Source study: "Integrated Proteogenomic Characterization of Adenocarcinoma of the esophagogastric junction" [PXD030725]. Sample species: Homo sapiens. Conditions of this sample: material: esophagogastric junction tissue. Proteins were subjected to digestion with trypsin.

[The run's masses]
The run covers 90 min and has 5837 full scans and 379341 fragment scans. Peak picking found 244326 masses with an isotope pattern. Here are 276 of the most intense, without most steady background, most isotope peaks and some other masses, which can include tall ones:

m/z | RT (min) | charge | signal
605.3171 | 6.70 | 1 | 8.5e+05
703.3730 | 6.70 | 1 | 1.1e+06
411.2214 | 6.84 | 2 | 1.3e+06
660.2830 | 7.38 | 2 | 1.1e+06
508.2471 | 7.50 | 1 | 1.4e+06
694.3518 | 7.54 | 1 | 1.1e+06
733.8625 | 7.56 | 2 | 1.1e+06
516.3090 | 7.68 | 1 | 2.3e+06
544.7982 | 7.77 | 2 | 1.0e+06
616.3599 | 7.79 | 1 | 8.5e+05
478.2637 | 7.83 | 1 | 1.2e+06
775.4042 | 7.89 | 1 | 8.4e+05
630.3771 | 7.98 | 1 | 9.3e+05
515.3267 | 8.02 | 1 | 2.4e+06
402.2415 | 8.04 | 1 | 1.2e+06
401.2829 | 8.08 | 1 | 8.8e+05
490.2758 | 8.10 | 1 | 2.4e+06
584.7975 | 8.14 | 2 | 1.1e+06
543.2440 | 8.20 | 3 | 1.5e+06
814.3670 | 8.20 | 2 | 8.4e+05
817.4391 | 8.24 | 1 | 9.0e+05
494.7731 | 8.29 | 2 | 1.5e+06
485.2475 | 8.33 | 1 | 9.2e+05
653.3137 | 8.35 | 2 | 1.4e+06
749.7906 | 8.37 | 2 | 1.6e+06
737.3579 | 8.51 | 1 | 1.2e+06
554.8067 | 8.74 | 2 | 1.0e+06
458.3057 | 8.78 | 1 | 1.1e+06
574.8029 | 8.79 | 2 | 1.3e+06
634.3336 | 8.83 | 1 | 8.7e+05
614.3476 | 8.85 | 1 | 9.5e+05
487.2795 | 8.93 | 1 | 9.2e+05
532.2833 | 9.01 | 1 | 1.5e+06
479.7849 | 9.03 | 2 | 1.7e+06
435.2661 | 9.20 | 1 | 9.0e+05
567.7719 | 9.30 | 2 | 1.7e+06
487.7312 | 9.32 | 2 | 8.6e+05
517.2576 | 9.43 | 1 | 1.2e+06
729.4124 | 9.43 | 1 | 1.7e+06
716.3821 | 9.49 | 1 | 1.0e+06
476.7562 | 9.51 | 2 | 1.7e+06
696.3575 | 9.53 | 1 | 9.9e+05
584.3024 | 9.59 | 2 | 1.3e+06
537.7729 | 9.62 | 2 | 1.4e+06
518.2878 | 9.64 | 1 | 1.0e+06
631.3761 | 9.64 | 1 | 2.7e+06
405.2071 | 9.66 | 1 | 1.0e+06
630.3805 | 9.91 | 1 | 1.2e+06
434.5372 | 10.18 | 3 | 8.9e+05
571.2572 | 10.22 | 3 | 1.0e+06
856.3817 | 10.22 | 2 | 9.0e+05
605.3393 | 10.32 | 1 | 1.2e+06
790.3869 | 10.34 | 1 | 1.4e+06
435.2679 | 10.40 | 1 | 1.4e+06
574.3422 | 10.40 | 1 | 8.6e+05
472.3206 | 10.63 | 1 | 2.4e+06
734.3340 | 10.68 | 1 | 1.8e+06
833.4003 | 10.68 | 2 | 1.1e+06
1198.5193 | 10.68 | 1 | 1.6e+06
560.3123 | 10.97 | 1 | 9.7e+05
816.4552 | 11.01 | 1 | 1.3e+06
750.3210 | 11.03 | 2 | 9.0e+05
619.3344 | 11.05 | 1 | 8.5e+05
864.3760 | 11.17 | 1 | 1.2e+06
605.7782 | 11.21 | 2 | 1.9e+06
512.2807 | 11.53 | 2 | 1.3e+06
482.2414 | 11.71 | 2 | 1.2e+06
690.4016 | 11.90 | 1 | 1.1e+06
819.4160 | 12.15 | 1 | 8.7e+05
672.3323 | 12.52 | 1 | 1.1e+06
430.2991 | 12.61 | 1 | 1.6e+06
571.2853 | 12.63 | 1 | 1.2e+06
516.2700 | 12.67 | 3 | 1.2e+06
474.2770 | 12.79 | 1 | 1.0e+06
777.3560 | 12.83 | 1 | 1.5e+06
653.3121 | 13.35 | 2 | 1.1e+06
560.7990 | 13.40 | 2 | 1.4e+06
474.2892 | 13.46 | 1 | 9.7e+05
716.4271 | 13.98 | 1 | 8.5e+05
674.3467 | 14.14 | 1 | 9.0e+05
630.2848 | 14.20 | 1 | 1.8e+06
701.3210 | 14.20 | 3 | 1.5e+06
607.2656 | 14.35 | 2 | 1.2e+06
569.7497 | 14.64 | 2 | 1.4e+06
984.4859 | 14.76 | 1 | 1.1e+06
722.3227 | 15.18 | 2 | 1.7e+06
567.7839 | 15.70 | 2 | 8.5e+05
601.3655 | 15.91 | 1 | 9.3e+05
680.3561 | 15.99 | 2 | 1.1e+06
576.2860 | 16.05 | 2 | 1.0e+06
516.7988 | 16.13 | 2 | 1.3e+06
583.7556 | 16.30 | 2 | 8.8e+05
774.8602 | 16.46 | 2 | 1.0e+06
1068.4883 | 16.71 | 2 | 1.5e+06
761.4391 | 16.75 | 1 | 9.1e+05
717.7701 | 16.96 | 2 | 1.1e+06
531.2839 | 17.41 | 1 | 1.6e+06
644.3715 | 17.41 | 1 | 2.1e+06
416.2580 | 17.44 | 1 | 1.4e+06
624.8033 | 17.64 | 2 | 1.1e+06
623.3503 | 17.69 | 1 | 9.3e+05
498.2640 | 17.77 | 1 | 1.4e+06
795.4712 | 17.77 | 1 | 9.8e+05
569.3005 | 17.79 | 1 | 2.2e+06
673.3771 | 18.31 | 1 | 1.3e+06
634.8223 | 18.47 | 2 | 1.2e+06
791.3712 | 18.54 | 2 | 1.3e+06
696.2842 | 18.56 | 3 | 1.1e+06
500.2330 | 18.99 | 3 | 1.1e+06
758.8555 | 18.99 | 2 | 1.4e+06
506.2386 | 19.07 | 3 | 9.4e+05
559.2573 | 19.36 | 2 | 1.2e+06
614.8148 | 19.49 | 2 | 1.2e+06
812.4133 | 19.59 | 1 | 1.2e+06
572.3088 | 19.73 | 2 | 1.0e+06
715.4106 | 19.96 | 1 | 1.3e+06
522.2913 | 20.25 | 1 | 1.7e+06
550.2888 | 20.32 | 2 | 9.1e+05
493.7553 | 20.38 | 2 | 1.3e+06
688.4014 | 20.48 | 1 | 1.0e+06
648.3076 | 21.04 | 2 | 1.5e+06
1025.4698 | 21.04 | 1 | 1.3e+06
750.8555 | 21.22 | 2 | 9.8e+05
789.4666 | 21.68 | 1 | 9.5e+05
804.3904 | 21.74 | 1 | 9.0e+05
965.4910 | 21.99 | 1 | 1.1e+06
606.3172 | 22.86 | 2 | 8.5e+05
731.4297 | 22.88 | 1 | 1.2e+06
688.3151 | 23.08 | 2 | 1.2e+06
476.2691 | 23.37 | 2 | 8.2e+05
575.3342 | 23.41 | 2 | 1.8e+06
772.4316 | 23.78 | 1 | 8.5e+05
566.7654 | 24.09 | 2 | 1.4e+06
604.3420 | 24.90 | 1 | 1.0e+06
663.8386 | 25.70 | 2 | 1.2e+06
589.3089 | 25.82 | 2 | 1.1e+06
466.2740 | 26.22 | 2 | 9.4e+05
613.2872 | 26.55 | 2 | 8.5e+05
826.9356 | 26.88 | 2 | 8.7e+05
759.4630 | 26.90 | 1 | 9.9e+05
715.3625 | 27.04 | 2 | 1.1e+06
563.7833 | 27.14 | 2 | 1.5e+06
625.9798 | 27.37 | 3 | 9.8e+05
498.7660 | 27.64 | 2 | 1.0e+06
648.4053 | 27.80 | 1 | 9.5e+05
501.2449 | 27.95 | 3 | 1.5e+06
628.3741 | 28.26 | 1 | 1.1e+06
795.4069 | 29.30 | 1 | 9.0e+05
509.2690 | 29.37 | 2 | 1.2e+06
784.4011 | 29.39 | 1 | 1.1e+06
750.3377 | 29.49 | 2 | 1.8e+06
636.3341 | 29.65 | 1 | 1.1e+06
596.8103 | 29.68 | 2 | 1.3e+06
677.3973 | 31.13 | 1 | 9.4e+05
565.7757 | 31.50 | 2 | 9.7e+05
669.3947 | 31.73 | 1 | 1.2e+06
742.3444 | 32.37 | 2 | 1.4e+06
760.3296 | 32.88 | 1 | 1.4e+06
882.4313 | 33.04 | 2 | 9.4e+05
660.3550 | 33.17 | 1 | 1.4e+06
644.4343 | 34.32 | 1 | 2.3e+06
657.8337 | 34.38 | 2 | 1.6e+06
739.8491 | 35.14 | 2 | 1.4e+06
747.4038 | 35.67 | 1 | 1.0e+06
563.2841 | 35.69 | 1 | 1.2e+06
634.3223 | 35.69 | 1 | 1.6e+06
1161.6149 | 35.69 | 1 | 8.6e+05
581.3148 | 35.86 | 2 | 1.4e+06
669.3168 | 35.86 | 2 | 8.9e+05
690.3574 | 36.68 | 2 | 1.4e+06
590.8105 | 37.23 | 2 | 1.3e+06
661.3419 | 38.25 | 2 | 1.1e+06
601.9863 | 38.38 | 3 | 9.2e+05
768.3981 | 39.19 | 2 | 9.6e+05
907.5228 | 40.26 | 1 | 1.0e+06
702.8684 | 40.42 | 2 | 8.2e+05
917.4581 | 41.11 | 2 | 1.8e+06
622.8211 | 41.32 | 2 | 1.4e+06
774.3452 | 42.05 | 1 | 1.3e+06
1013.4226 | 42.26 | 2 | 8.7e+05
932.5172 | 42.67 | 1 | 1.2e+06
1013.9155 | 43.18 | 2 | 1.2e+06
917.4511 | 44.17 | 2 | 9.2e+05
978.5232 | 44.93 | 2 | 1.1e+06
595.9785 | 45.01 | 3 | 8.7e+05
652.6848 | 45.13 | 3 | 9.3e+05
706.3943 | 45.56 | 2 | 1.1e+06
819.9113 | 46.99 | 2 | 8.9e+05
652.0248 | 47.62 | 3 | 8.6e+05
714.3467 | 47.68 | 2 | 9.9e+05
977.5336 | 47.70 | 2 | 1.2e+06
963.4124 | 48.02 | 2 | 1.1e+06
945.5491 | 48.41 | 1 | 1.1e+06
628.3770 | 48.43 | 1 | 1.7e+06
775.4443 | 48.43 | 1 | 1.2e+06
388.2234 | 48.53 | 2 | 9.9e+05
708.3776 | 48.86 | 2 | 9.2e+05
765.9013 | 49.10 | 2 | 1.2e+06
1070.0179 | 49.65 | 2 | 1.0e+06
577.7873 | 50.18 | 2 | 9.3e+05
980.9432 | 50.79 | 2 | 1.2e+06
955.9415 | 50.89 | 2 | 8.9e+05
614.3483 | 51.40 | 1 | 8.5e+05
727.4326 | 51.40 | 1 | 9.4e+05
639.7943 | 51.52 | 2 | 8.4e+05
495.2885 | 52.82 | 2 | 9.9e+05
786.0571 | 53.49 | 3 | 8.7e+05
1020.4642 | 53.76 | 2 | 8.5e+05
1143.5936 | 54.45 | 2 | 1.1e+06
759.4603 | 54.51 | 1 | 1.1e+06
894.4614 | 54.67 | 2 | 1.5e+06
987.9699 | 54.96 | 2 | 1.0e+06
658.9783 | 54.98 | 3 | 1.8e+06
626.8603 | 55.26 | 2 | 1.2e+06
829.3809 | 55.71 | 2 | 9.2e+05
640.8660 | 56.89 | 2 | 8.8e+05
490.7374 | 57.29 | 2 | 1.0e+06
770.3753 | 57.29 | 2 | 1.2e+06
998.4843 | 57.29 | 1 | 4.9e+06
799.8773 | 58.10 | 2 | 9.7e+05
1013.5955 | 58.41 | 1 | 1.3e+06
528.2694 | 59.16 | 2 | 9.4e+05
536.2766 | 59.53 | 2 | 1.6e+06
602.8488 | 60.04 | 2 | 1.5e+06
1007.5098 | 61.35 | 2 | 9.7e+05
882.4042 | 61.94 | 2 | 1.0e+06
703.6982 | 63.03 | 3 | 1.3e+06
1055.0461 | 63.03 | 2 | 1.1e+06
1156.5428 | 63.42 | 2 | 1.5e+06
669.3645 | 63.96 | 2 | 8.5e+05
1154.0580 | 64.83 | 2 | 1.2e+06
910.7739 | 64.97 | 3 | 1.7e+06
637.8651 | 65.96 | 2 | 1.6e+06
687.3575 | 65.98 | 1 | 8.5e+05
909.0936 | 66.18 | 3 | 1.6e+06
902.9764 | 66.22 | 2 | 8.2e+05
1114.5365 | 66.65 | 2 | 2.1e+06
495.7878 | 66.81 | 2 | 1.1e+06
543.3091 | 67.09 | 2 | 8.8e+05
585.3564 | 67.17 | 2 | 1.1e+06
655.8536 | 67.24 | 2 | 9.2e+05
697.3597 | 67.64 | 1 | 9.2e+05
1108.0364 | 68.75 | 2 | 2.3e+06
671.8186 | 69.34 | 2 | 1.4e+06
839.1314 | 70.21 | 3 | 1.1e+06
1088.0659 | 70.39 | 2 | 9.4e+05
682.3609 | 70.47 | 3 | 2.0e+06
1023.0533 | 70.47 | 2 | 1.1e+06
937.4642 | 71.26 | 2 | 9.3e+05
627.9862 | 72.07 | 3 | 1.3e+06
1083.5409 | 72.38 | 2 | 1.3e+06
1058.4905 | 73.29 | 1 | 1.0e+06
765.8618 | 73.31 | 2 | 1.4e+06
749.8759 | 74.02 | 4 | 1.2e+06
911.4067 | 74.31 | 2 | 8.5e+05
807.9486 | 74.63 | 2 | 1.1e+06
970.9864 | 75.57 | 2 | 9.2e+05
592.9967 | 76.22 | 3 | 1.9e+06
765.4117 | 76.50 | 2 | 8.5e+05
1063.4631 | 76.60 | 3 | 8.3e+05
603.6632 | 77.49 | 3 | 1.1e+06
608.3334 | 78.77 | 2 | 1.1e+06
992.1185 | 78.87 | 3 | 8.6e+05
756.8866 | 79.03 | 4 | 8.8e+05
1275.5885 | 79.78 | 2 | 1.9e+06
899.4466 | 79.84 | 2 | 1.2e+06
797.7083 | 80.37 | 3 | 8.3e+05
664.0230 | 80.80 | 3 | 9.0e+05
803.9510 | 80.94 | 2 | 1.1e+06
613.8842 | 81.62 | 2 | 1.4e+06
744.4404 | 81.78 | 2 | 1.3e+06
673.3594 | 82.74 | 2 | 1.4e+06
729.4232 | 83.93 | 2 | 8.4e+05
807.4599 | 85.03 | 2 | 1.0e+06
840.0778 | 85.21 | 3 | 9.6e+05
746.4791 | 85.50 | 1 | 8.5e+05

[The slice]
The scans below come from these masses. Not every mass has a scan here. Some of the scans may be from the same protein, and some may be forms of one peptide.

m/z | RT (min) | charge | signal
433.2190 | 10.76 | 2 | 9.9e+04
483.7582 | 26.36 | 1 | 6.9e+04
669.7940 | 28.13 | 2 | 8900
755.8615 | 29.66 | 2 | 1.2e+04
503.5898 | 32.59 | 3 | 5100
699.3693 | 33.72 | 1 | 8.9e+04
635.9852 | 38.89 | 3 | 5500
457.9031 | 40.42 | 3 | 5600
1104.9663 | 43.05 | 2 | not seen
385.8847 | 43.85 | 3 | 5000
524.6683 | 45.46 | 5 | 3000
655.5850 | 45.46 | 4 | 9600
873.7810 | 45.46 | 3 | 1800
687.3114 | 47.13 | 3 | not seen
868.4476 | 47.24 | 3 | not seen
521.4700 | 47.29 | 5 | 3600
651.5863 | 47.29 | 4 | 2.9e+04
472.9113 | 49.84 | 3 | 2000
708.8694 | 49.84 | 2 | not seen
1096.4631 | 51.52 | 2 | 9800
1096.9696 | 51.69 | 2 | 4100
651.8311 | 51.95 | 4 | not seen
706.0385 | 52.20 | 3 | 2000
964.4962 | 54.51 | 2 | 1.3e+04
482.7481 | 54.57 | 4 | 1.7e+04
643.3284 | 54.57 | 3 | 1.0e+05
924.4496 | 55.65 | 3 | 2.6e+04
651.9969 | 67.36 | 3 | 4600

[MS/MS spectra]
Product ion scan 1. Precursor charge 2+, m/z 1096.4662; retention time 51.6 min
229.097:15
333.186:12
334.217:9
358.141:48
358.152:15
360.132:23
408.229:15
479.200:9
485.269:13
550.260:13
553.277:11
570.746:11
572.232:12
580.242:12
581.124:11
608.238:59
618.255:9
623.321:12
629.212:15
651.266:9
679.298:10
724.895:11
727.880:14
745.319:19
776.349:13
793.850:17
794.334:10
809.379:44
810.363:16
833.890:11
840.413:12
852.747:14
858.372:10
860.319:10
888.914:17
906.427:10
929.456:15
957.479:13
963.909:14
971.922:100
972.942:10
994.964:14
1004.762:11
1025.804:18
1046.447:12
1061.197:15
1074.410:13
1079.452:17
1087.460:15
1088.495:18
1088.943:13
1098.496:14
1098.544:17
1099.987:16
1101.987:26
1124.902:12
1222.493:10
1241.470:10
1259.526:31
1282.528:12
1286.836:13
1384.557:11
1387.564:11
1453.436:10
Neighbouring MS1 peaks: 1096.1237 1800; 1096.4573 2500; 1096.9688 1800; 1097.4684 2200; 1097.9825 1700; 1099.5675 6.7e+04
Putative peptide: SYPMEPMVNGGGYPYESASR
Assignment confidence: 0.60
From: Tensin-1 (TNS1, Q9HBL0), if the peptide is right
Annotation: 608.24 b5, 809.38 y7, 1087.46 precursor-H2O++, 580.24 a5, 333.19 y3, 479.20 b4

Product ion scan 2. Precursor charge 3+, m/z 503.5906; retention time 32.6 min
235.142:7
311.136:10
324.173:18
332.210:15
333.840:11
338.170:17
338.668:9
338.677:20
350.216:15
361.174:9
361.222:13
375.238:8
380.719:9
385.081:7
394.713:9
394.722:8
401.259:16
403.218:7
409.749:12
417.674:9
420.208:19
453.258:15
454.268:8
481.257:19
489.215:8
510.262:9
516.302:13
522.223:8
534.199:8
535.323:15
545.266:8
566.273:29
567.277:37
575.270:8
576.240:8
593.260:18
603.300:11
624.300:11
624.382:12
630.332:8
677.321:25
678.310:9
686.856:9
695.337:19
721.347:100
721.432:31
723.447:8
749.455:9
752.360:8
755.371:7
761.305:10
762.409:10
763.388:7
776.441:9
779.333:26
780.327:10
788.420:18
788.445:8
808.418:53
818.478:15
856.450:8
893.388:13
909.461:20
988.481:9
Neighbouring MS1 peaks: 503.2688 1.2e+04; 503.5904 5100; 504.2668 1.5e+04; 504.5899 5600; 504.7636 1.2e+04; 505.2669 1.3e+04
Putative peptide: HVIMHGIPNFESK
Assignment confidence: 0.99
From: Tensin-1 (TNS1, Q9HBL0)
Annotation: 721.35 y6, 481.26 b4, 788.42 b7, 338.17 b6++, 453.26 a4, 350.22 b3, 332.21 b3-H2O, 624.30 y5, 394.71 b7++, 361.17 y6++

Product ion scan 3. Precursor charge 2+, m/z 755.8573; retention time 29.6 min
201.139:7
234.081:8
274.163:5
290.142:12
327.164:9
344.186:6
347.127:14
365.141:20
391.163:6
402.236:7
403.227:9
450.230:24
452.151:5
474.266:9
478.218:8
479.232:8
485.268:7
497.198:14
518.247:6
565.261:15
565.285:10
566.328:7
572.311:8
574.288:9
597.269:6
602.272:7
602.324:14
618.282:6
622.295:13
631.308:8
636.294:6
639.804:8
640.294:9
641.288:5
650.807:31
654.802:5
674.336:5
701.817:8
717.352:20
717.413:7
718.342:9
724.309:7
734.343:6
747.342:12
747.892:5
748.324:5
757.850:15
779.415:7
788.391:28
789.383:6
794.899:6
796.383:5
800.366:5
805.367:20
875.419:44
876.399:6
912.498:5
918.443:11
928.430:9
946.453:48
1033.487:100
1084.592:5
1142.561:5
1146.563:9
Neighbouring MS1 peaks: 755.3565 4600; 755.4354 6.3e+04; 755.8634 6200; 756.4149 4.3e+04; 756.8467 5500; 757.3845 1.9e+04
Putative peptide: YSNISASADQALDR
Assignment confidence: 0.99
From: Tensin-1 (TNS1, Q9HBL0)
Annotation: 1033.49 y10, 946.45 y9, 875.42 y8, 788.39 y7, 365.14 b3, 717.35 y6, 565.26 b5, 602.32 y5, 622.30 y12-NH3++, 290.14 y2, 747.34 precursor-NH3++, 565.29 y11-NH3++, 1146.56 y11, 403.23 y3, 928.43 y9-H2O, 474.27 y4, 636.29 b6, 618.28 b6-H2O, 674.34 y13++

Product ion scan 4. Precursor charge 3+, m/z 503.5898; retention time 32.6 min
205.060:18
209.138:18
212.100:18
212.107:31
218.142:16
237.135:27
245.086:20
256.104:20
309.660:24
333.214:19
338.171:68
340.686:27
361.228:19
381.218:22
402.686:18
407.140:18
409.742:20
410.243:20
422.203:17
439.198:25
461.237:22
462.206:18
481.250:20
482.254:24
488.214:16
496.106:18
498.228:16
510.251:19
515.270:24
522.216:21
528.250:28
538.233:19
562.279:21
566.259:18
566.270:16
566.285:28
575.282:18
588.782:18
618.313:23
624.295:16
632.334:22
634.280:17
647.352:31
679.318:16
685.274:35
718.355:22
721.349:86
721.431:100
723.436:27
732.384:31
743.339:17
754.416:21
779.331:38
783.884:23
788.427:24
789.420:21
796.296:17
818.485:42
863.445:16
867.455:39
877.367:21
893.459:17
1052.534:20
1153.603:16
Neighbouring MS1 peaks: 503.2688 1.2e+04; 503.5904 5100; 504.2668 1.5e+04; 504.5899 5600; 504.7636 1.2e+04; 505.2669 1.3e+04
The same precursor as scan 2 and at about the same time. The peaks in common include scan 2's b4, b6++, b7, y5 and y6.
Putative peptide: HVIMHGIPNFESK
Assignment confidence: 0.99
From: Tensin-1 (TNS1, Q9HBL0)
Annotation: 721.35 y6, 338.17 b6++, 867.46 b8-H2O, 237.14 b2, 788.43 b7, 309.66 b5++, 618.31 b5, 481.25 b4, 510.25 y4, 209.14 a2, 488.21 internal PNFE, 624.30 y5

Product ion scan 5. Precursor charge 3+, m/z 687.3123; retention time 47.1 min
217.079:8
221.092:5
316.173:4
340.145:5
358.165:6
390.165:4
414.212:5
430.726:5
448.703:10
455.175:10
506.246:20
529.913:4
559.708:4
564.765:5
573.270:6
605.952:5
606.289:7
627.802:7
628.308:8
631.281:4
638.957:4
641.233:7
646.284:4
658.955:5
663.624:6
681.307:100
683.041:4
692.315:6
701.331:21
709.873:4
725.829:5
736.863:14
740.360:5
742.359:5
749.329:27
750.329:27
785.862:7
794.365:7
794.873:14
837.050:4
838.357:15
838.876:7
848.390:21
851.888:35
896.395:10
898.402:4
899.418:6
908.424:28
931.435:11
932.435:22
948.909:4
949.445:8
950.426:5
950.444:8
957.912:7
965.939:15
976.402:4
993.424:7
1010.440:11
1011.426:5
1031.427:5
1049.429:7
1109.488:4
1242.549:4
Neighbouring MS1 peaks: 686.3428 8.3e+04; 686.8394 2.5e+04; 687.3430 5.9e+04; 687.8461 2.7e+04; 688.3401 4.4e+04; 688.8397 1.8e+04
Putative peptide: EDLDDAFKDDRFPEYGK
Assignment confidence: 0.99
From: Tensin-1 (TNS1, Q9HBL0)
Annotation: 681.31 precursor-H2O+++, 851.89 y14++, 908.42 y15++, 701.33 y11++, 506.25 y8++, 838.36 b14-H2O++, 965.94 y16++, 736.86 y12++, 455.18 b4-H2O, 217.08 a2, 628.31 y10++ 13C, 627.80 y10++, 794.37 y13++, 785.86 y13-NH3++, 641.23 b6-H2O, 1049.43 b9, 606.29 y15+++ 13C, 358.17 b3, 899.42 y15-H2O++, 605.95 y15+++, 221.09 internal YG, 740.36 y6, 340.15 b3-H2O, 1031.43 b9-H2O, 390.17 internal PEY, 1109.49 y9-NH3, 948.91 b16-NH3++
Another precursor seems to contribute: LYHSEAFTVNFGDTEEAK, charge 3, m/z 686.65; its peaks: 414.21 b3, 749.33 y7, 848.39 b7, 896.40 y8, 1010.44 y9

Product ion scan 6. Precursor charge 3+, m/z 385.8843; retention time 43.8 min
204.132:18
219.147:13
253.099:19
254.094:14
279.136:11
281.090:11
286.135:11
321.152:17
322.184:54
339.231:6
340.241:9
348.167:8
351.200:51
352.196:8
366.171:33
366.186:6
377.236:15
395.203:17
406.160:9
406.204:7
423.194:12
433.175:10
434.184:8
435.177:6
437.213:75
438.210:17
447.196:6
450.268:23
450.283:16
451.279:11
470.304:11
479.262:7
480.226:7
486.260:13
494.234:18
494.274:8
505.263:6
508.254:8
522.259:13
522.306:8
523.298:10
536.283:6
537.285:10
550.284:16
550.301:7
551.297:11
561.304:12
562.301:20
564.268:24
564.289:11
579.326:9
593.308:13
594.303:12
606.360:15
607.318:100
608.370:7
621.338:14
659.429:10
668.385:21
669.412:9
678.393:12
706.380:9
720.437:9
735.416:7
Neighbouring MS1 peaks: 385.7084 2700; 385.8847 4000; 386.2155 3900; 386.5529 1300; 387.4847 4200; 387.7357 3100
Putative peptide: AIHDLGVVFGK
Assignment confidence: 0.99
From: Tensin-1 (TNS1, Q9HBL0)
Annotation: 607.32 b6, 437.21 b4, 322.18 b3, 351.20 y3, 366.17 internal IHD, 450.27 y4, 204.13 y2, 606.36 y6, 486.26 y9++, 423.19 internal HDLG, 286.14 internal DLG, 706.38 b7, 550.30 b5, 505.26 b10++

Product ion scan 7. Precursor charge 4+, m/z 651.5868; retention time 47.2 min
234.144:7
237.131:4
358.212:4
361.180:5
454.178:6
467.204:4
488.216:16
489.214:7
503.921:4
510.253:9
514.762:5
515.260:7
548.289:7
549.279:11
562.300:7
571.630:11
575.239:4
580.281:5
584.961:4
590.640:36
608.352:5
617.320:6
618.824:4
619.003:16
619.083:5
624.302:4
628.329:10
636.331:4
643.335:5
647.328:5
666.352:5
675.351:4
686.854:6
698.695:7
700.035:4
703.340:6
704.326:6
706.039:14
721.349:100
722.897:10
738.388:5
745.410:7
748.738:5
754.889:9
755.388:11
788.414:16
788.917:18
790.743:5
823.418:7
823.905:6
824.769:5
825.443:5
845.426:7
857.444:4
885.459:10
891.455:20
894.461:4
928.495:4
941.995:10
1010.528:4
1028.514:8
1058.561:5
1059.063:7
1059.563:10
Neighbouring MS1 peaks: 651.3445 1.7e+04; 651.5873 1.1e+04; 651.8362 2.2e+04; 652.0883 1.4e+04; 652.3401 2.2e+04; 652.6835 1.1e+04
Relative to scan 2, the neutral mass is about 1094.57 Da heavier. The peaks in common include scan 2's y5, y6 and y6++. Shifted by that mass, divided by the ion's charge: that scan's b6++ to 885.46 (b15++ here), b7++ to 942.00 (b16++ here).
Putative peptide: MNNKPLFLHHVIMHGIPNFESK
Assignment confidence: 0.99
From: Tensin-1 (TNS1, Q9HBL0)
Annotation: 721.35 y6, 590.64 b15+++, 891.46 y8, 788.92 b13++ 13C, 788.41 b13++, 488.22 internal PNFE, 706.04 y18+++, 571.63 b14+++, 549.28 y14+++, 755.39 y13++ 13C, 1059.56 y18++ 13C2, 885.46 b15++, 722.90 b12++, 942.00 b16++, 628.33 b16+++, 754.89 y13++, 510.25 y4, 1028.51 y9, 845.43 b7, 1059.06 y18++ 13C, 745.41 internal PLFLHH, 823.42 y14++, 698.70 b18+++, 234.14 y2, 548.29 b9++, 704.33 y6-NH3, 703.34 y6-H2O, 790.74 b20+++, 608.35 internal PLFLH, 666.35 b11++, 647.33 precursor-NH3++++, 514.76 y9++, 361.18 y6++, 580.28 y10++, 1058.56 y18++, 748.74 y19+++, 824.77 y21+++, 618.82 y21++++, 358.21 internal PLF, 624.30 y5

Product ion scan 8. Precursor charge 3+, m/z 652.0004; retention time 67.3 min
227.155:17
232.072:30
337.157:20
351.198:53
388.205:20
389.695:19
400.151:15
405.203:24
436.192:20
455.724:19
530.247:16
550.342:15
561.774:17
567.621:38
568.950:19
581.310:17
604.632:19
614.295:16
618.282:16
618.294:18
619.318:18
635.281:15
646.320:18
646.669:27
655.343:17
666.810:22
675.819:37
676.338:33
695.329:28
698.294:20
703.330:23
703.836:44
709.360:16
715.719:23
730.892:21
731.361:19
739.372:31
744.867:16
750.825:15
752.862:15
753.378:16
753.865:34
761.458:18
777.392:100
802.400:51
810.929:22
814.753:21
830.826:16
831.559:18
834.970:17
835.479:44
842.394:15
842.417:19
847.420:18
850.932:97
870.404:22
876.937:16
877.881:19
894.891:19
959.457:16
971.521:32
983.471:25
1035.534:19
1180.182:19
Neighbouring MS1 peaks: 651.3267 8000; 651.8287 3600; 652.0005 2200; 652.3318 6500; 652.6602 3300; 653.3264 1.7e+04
Putative peptide: [+26.0157]-VQFHTC[+57.0215]AIHDLGVVFGK
Assignment confidence: 0.65
From: Tensin-1 (TNS1, Q9HBL0), if the peptide is right
Annotation: 777.39 y14++, 850.93 y15++, 351.20 y3, 802.40 b14++, 567.62 y15+++, 971.52 y9, 983.47 b8, 703.33 b12++, 842.42 y15-NH3++, 646.32 precursor-NH3+++, 618.28 b10++, 752.86 b13++

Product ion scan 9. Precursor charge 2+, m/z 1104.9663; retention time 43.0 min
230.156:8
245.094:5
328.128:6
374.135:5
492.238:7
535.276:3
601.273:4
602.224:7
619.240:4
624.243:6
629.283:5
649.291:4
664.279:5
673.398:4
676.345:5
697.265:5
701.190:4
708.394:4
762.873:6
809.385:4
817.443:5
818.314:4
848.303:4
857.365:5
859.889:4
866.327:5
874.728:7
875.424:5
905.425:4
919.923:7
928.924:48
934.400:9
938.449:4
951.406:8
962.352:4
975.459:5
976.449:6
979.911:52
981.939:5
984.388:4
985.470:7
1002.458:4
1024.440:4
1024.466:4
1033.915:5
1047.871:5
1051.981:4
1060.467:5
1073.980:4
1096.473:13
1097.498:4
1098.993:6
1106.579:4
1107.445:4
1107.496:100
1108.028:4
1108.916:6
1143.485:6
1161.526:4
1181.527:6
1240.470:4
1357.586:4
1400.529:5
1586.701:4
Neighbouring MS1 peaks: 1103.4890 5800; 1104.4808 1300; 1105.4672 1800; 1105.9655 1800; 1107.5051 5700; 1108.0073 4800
Putative peptide: no peptide assigned

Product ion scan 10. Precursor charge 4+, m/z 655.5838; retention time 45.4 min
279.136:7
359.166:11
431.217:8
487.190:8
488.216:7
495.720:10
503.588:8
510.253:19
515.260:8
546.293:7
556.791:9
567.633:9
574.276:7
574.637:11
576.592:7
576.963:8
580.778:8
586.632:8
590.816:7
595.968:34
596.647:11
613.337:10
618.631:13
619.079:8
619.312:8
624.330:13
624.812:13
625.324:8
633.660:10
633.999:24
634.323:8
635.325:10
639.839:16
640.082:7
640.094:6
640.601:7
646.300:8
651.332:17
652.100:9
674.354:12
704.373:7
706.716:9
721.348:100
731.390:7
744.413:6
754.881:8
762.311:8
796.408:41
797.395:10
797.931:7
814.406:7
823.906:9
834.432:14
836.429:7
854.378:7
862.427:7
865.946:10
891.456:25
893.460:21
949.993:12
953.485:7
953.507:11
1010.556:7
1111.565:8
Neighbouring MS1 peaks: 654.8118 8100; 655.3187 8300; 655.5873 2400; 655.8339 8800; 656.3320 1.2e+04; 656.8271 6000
Relative to scan 7, the neutral mass is about 15.99 Da heavier. The peaks in common include scan 7's y4, y6, y8 and y13++. Shifted by that mass, divided by the ion's charge: that scan's b11++ to 674.35, b13++ to 796.41, b14+++ to 576.96, b15++ to 893.46, b15+++ to 595.97.
Putative peptide: M[+15.9949]NNKPLFLHHVIMHGIPNFESK
Assignment confidence: 0.90
From: Tensin-1 (TNS1, Q9HBL0)
Annotation: 721.35 y6, 796.41 b13++, 595.97 b15+++, 891.46 y8, 893.46 b15++, 510.25 y4, 651.33 precursor-NH3++++, 834.43 y7, 624.81 b10++, 949.99 b16++, 674.35 b11++, 633.66 b16+++, 1111.57 b9, 576.96 b14+++, 754.88 y13++, 503.59 y13+++, 487.19 b4-NH3, 431.22 b7++, 814.41 y14-H2O++, 953.49 y16++

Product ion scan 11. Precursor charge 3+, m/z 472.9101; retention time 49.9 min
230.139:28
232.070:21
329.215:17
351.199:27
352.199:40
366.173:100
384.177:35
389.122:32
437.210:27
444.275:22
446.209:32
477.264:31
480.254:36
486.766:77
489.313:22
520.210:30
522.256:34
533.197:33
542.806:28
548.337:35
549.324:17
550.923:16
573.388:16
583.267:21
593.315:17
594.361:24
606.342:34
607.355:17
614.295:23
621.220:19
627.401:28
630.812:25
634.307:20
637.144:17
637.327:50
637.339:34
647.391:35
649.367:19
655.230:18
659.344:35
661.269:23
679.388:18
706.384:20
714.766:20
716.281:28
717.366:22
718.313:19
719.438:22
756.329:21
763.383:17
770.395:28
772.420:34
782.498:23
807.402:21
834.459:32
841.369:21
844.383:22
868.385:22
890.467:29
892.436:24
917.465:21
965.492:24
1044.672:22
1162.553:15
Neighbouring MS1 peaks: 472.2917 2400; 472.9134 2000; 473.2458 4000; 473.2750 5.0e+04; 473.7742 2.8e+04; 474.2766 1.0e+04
Putative peptide: TC[+57.0215]AIHDLGVVFGK
Assignment confidence: 0.40
From: Tensin-1 (TNS1, Q9HBL0), if the peptide is right
Annotation: 446.21 b4, 834.46 y8, 477.26 y9-H2O++, 542.81 y10++, 351.20 y3, 719.44 y7, 868.39 b8, 583.27 b5, 549.32 y5

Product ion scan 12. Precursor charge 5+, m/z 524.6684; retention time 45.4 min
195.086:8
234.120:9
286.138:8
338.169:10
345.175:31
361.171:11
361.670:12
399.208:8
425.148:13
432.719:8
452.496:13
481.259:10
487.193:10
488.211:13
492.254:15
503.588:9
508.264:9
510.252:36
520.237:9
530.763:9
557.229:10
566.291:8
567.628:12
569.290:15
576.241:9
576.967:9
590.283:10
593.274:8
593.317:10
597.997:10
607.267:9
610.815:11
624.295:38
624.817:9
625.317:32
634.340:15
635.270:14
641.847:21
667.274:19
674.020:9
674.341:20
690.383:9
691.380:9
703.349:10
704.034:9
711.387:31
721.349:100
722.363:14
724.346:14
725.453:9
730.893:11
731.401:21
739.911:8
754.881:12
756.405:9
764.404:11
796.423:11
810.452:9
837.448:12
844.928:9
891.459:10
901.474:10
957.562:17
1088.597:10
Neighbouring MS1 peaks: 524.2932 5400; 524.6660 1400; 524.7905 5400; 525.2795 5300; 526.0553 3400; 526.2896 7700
Same neutral mass as scan 10, in a different charge state and at about the same time. Recurring here: scan 10's b11++, b13++, b14+++, y4, y6, y8, y13++ and y13+++.
Putative peptide: M[+15.9949]NNKPLFLHHVIMHGIPNFESK
Assignment confidence: 0.90
From: Tensin-1 (TNS1, Q9HBL0)
Annotation: 721.35 y6, 624.30 y5, 510.25 y4, 345.18 y3-H2O, 674.34 b11++, 492.25 y4-H2O, 488.21 internal PNFE, 754.88 y13++, 796.42 b13++, 730.89 b12++, 891.46 y8, 703.35 y6-H2O, 487.19 b4-NH3, 481.26 internal HVIM, 624.82 b10++, 607.27 y5-NH3, 576.97 b14+++, 503.59 y13+++, 704.03 b18+++

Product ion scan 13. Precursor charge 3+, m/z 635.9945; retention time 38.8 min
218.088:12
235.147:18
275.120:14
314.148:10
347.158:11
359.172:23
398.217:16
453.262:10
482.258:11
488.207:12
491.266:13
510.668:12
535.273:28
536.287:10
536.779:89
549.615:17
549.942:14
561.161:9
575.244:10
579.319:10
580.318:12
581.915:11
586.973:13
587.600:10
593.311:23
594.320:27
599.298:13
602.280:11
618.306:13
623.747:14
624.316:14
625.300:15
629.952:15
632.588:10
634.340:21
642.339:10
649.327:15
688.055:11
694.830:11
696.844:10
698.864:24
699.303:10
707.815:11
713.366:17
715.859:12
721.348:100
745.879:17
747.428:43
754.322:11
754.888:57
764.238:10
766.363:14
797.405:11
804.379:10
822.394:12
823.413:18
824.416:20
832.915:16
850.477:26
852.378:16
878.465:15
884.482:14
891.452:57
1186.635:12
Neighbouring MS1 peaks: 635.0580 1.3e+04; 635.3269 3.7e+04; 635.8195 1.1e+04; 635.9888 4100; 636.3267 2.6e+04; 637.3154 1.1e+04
Compared with scan 2, this peptide measures about 397.21 Da heavier. Shared peaks include that scan's y6. Moved by the same mass, divided by the ion's charge: that scan's b3 to 747.43 (b6 here), b4 to 878.47 (b7 here), b6++ to 536.78 (b9++ here), b7++ to 593.31 (b10++ here).
Putative peptide: FLHHVIMHGIPNFESK
Assignment confidence: 0.99
From: Tensin-1 (TNS1, Q9HBL0)
Annotation: 721.35 y6, 536.78 b9++, 754.89 y13++, 891.45 y8, 747.43 b6, 535.27 b4, 698.86 b12++, 359.17 internal PNF, 593.31 b10++, 634.34 b5, 823.41 y14++, 745.88 y13-H2O++, 398.22 b3, 878.47 b7, 586.97 y15+++, 575.24 internal PNFES

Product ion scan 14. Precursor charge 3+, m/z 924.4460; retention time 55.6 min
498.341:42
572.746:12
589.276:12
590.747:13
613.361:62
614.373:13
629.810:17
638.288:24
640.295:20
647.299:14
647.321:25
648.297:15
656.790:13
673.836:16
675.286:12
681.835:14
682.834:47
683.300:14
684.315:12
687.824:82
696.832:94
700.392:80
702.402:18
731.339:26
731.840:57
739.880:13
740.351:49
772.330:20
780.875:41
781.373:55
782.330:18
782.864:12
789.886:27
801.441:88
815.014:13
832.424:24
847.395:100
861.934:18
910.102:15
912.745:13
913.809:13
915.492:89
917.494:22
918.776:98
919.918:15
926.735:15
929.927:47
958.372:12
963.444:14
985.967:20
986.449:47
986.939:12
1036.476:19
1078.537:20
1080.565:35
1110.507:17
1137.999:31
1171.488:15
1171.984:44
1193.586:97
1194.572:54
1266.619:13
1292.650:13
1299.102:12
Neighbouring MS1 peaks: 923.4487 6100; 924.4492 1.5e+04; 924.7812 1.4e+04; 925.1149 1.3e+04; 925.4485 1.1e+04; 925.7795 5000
Putative peptide: IQGMEHLENGPSVSVDYNTSDPLIR
Assignment confidence: 0.90
From: Tensin-1 (TNS1, Q9HBL0)
Annotation: 847.40 b16++, 918.78 precursor-NH3+++, 1193.59 y10, 696.83 b13++, 915.49 y8, 801.44 y7, 687.82 b13-H2O++, 700.39 y6, 613.36 y5, 731.84 b14-NH3++, 781.37 b15-NH3++, 740.35 b14++, 498.34 y4, 780.88 b15-H2O++, 789.89 b15++, 731.34 b14-H2O++, 638.29 b12-H2O++, 985.97 b18++, 1078.54 y9, 1036.48 b19++, 919.92 b17-H2O++, 681.84 y12-NH3++, 647.30 b12++, 739.88 y13++, 1292.65 y11, 1299.10 b24++

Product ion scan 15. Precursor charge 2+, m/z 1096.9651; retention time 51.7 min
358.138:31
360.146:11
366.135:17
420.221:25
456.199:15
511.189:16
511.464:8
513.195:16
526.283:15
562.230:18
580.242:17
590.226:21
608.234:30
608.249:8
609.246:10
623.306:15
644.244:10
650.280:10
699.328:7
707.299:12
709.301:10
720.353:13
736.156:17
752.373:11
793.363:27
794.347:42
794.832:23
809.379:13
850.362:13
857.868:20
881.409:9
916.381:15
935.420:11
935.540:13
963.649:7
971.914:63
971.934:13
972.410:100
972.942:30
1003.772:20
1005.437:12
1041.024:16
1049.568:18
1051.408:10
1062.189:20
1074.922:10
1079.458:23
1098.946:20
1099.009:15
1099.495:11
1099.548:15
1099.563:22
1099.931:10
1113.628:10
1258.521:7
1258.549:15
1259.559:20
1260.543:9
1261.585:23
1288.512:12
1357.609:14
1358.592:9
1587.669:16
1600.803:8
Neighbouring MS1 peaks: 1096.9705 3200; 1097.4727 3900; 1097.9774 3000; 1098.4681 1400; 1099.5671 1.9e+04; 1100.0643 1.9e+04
Putative peptide: SYPMEPMVN[+0.9840]GGGYPYESASR
Assignment confidence: 0.80
From: Tensin-1 (TNS1, Q9HBL0), if the peptide is right
Annotation: 972.41 y18++ 13C, 971.91 y18++, 608.23 b5, 793.36 y15++, 420.22 y4, 590.23 b5-H2O, 857.87 y16++, 580.24 a5, 1357.61 y13, 809.38 y7, 1258.52 y12

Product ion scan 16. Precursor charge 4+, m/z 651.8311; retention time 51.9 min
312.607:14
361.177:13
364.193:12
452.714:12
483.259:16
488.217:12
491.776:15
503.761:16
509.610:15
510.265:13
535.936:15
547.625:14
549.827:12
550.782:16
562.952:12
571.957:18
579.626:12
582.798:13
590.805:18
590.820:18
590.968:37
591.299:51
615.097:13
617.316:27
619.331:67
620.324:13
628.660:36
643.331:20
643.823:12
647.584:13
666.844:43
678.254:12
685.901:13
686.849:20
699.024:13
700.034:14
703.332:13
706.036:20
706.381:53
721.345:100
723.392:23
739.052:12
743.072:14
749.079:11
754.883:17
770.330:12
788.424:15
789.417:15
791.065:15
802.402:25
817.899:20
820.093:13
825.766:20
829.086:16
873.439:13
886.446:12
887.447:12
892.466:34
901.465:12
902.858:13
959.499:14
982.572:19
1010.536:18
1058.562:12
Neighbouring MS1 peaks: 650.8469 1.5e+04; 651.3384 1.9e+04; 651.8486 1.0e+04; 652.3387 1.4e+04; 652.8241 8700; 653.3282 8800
Compared with scan 7, the neutral mass is about 0.98 Da heavier. The peaks in common include scan 7's y4, y6, y6++, y13++, y18++ and y18+++. Moved by the same mass, divided by the ion's charge: that scan's b11++ to 666.84, b12++ to 723.39, b14+++ to 571.96, b15+++ to 590.97, b16+++ to 628.66.
Putative peptide: MN[+0.9840]NKPLFLHHVIMHGIPNFESK
Assignment confidence: 0.60
Could also be: MNN[+0.9840]KPLFLHHVIMHGIPNFESK, 0.35
The doubt is over which residue is modified.
From: Tensin-1 (TNS1, Q9HBL0)
Annotation, assuming the first: 721.35 y6, 591.30 b15+++ 13C, 666.84 b11++, 590.97 b15+++, 628.66 b16+++, 617.32 b10++, 723.39 b12++, 706.04 y18+++, 571.96 b14+++, 754.88 y13++, 791.07 b20+++, 959.50 b8, 703.33 y6-H2O, 820.09 b21+++, 361.18 y6++, 873.44 y8-H2O, 647.58 precursor-NH3++++, 510.27 y4, 699.02 b18+++, 1058.56 y18++

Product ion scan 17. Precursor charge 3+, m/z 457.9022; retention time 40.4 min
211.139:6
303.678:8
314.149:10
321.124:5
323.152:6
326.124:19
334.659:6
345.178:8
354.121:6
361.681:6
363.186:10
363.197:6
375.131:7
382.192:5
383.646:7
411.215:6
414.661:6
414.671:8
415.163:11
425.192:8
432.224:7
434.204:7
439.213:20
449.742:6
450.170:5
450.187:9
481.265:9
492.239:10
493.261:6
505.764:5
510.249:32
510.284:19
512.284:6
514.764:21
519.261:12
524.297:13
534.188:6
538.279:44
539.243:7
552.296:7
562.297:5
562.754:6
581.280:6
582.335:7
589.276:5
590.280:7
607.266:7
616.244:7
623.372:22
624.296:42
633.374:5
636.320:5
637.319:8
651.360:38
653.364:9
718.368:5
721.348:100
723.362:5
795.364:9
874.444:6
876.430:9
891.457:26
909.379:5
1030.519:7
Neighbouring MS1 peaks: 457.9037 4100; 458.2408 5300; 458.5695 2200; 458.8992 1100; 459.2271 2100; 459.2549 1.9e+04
Against scan 4, the neutral mass is about 137.06 Da lighter. Recurring here: that scan's y4, y5 and y6. Shifted by that mass: that scan's b7 to 651.36 (b6 here).
Putative peptide: VIMHGIPNFESK
Assignment confidence: 0.99
From: Tensin-1 (TNS1, Q9HBL0)
Annotation: 721.35 y6, 538.28 b5, 624.30 y5, 651.36 b6, 510.25 y4, 891.46 y8, 623.37 a6, 514.76 y9++, 439.21 internal IMHG, 326.12 internal MHG, 510.28 a5, 492.24 y4-H2O, 363.19 y3, 481.27 b4, 345.18 y3-H2O, 607.27 y5-NH3, 874.44 y8-NH3, 382.19 internal IMH, 505.76 y9-H2O++

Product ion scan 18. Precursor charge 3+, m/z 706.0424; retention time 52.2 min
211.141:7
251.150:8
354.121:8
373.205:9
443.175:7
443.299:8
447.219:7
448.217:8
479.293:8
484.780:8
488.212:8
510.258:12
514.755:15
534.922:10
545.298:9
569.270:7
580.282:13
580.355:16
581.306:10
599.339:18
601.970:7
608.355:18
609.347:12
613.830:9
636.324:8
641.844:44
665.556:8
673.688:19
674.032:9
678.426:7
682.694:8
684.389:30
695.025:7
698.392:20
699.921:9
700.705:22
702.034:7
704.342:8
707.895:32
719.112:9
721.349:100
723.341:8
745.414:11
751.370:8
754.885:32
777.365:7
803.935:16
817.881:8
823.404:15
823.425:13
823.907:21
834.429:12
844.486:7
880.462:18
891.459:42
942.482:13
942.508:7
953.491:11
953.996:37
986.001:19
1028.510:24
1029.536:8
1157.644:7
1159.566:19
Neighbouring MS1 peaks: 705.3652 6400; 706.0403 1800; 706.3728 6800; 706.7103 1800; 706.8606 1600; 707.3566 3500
Relative to scan 13, the neutral mass is about 210.14 Da heavier. Recurring here: that scan's y6, y8, y13++ and y14++. Shifted by that mass, divided by the ion's charge: that scan's b3 to 608.36 (b5 here), b4 to 745.41 (b6 here), b5 to 844.49 (b7 here), b9++ to 641.84 (b11++ here), b10++ to 698.39 (b12++ here).
Putative peptide: PLFLHHVIMHGIPNFESK
Assignment confidence: 0.99
From: Tensin-1 (TNS1, Q9HBL0)
Annotation: 721.35 y6, 641.84 b11++, 891.46 y8, 754.89 y13++, 1028.51 y9, 698.39 b12++, 1159.57 y10, 673.69 y17+++, 608.36 b5, 803.94 b14++, 514.76 y9++, 580.28 y10++, 823.43 y14++, 510.26 y4, 834.43 y7, 953.49 y16++, 745.41 b6, 373.21 b6++, 488.21 internal PNFE, 479.29 b8++, 251.15 internal LH, 211.14 b2, 844.49 b7

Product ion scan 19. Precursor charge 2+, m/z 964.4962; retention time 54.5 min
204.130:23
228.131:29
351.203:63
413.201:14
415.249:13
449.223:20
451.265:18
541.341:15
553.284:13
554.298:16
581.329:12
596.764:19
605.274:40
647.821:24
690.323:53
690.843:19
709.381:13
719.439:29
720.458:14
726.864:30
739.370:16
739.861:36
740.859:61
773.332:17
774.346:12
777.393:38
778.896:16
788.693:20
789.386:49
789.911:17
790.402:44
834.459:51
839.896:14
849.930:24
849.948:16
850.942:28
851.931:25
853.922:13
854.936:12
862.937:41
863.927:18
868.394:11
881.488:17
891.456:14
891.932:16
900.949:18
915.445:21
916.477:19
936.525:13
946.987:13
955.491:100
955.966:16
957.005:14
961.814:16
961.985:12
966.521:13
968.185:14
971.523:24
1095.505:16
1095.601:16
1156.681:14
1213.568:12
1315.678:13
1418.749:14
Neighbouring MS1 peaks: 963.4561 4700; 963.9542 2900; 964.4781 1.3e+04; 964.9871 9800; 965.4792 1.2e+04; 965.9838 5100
Against scan 6, the neutral mass is about 772.35 Da heavier. Recurring here: scan 6's y2 and y3. Shifted by that mass, divided by the ion's charge: scan 6's b10++ to 891.46 (b16++ here).
Putative peptide: VQFHTC[+57.0215]AIHDLGVVFGK
Assignment confidence: 0.99
From: Tensin-1 (TNS1, Q9HBL0)
Annotation: 955.49 precursor-H2O++, 351.20 y3, 690.32 b12++, 834.46 y8, 789.39 b14++, 862.94 b15++, 605.27 b10++, 777.39 y14++, 739.86 b13++, 228.13 b2, 719.44 y7, 850.94 y15++, 971.52 y9, 204.13 y2, 596.76 b10-NH3++, 773.33 b6, 955.97 precursor-NH3++, 891.46 b16++, 1315.68 y12, 853.92 b15-H2O++

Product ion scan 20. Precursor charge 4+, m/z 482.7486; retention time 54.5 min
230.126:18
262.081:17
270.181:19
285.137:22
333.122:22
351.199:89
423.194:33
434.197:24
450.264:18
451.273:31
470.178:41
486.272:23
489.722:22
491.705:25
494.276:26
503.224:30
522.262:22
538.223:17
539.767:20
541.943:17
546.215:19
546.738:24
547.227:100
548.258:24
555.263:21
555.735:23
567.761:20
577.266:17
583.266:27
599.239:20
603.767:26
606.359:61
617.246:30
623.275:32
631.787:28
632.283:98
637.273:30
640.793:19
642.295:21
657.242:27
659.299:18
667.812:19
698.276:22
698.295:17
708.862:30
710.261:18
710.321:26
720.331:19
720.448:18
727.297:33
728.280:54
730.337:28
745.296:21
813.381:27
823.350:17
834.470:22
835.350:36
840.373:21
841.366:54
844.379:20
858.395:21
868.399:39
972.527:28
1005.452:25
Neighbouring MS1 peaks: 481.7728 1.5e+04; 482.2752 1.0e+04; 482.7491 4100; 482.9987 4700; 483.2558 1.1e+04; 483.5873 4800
Relative to scan 6, this peptide measures about 772.33 Da heavier. Recurring here: scan 6's y3, y4, y6 and y9++.
Putative peptide: VQFHTC[+57.0215]AIHDLGVVFGK
Assignment confidence: 0.90
From: Tensin-1 (TNS1, Q9HBL0)
Annotation: 351.20 y3, 606.36 y6, 708.86 y13++, 486.27 y9++, 834.47 y8, 844.38 b7, 450.26 y4

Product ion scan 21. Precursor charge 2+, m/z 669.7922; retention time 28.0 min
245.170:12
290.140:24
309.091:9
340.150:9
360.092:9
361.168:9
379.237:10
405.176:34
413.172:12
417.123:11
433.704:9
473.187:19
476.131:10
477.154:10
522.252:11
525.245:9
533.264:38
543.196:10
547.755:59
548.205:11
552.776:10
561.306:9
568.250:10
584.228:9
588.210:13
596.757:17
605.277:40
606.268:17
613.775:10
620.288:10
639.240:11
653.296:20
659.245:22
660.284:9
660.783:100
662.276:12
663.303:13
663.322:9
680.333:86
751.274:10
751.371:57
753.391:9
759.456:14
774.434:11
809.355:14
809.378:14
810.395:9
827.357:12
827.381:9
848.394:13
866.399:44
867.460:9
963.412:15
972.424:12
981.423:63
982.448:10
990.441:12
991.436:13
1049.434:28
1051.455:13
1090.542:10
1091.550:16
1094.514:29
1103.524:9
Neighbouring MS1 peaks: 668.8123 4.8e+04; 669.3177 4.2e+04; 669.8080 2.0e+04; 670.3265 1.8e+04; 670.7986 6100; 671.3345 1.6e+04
Against scan 5, the neutral mass is about 721.35 Da lighter. Shared peaks include scan 5's b9. Moved by the same mass, divided by the ion's charge: scan 5's y13++ to 433.70 (y7++ here), y15++ to 547.76 (y9++ here), y16++ to 605.28 (y10++ here).
Putative peptide: EDLDDAFKDDR
Assignment confidence: 0.99
From: Tensin-1 (TNS1, Q9HBL0)
Annotation: 660.78 precursor-H2O++, 680.33 y5, 981.42 y8, 547.76 y9++, 751.37 y6, 866.40 y7, 605.28 y10++, 533.26 y4, 405.18 y3, 1094.51 y9, 1049.43 b9, 659.25 b6, 473.19 b4, 596.76 y10-NH3++, 963.41 y8-H2O, 663.30 y5-NH3, 848.39 y7-H2O, 588.21 b5, 340.15 b3-H2O, 433.70 y7++

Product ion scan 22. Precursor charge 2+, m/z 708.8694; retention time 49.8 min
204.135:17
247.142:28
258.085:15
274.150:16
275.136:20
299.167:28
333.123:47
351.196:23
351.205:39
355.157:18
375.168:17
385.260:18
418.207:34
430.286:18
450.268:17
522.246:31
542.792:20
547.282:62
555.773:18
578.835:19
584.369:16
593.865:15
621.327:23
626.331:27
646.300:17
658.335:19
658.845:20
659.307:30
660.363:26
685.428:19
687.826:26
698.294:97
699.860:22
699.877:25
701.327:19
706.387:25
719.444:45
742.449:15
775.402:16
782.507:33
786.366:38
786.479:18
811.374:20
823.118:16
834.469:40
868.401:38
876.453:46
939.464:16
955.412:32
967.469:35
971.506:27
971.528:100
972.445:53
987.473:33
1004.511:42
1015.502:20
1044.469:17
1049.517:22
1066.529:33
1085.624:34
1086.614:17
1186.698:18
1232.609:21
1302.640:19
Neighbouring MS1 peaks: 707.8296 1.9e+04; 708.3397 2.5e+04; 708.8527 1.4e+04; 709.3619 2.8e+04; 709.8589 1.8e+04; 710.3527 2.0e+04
Relative to scan 6, the neutral mass is about 261.09 Da heavier. The peaks in common include scan 6's y2, y3 and y4. Moved by the same mass: scan 6's b4 to 698.29 (b6 here), b6 to 868.40 (b8 here), b7 to 967.47 (b9 here).
Putative peptide: TC[+57.0215]AIHDLGVVFGK
Assignment confidence: 0.99
From: Tensin-1 (TNS1, Q9HBL0)
Annotation: 971.53 y9, 698.29 b6, 333.12 b3, 719.44 y7, 834.47 y8, 351.21 y3, 868.40 b8, 967.47 b9, 1066.53 b10, 699.86 precursor-H2O++, 811.37 b7, 658.34 y12++, 450.27 y4, 204.14 y2, 939.46 a9

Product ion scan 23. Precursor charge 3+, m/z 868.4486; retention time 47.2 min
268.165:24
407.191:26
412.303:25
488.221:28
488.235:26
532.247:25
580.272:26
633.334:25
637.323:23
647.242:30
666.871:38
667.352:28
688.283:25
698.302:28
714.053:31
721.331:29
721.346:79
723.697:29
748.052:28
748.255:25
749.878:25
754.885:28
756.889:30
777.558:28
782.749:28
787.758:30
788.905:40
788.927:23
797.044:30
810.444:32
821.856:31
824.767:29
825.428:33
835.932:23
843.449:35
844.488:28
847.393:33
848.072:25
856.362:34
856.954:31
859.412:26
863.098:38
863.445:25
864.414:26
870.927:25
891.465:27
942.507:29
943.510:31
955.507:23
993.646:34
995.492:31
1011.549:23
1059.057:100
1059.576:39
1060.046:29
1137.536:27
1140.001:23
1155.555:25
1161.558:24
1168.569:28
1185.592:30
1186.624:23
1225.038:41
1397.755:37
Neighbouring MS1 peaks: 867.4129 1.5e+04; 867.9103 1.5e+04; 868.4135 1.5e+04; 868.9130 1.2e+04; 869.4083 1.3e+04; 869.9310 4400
The same neutral mass as scan 7, at another charge and at about the same time. Recurring here: scan 7's y6, y8, y10++, y13++ and y21+++.
Putative peptide: MNNKPLFLHHVIMHGIPNFESK
Assignment confidence: 0.90
From: Tensin-1 (TNS1, Q9HBL0)
Annotation: 721.35 y6, 856.95 b14++, 1185.59 b20++, 824.77 y21+++, 754.89 y13++, 891.47 y8, 488.24 b4, 580.27 y10++

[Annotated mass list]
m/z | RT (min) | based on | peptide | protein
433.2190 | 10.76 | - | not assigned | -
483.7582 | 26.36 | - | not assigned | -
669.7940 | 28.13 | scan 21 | EDLDDAFKDDR | TNS1
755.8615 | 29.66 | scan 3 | YSNISASADQALDR | TNS1
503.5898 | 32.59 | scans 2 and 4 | HVIMHGIPNFESK | TNS1
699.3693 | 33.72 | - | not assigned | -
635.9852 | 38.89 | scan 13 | FLHHVIMHGIPNFESK | TNS1
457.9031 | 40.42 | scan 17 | VIMHGIPNFESK | TNS1
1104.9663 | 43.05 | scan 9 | not assigned | -
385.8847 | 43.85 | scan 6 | AIHDLGVVFGK | TNS1
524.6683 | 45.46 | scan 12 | M[+15.9949]NNKPLFLHHVIMHGIPNFESK | TNS1
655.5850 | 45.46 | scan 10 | M[+15.9949]NNKPLFLHHVIMHGIPNFESK | TNS1
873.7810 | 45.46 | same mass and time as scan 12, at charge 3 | M[+15.9949]NNKPLFLHHVIMHGIPNFESK | TNS1
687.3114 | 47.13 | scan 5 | EDLDDAFKDDRFPEYGK | TNS1
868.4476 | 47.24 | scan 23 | MNNKPLFLHHVIMHGIPNFESK | TNS1
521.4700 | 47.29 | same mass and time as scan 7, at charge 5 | MNNKPLFLHHVIMHGIPNFESK | TNS1
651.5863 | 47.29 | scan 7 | MNNKPLFLHHVIMHGIPNFESK | TNS1
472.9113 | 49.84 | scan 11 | TC[+57.0215]AIHDLGVVFGK (only a guess) | TNS1, if the peptide is right
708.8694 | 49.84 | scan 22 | TC[+57.0215]AIHDLGVVFGK | TNS1
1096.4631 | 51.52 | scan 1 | SYPMEPMVNGGGYPYESASR (uncertain) | TNS1, if the peptide is right
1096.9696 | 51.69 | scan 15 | SYPMEPMVN[+0.9840]GGGYPYESASR (uncertain) | TNS1, if the peptide is right
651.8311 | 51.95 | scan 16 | MN[+0.9840]NKPLFLHHVIMHGIPNFESK (site uncertain) | TNS1
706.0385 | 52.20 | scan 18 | PLFLHHVIMHGIPNFESK | TNS1
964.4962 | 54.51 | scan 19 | VQFHTC[+57.0215]AIHDLGVVFGK | TNS1
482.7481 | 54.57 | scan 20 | VQFHTC[+57.0215]AIHDLGVVFGK | TNS1
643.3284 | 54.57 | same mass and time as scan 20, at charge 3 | VQFHTC[+57.0215]AIHDLGVVFGK | TNS1
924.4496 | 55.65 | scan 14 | IQGMEHLENGPSVSVDYNTSDPLIR | TNS1
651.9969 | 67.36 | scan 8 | [+26.0157]-VQFHTC[+57.0215]AIHDLGVVFGK (uncertain) | TNS1, if the peptide is right

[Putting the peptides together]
- Scans 2, 3, 4, 5, 6, 7, 10, 12, 13, 14, 16, 17, 18, 19, 20, 21, 22 and 23: 12 peptides of Tensin-1 (TNS1, Q9HBL0). These scans cover residues 255-268, 304-325, 391-424 and 436-460 of its 1839 residues. Scans 1, 8, 11 and 15 may belong here too.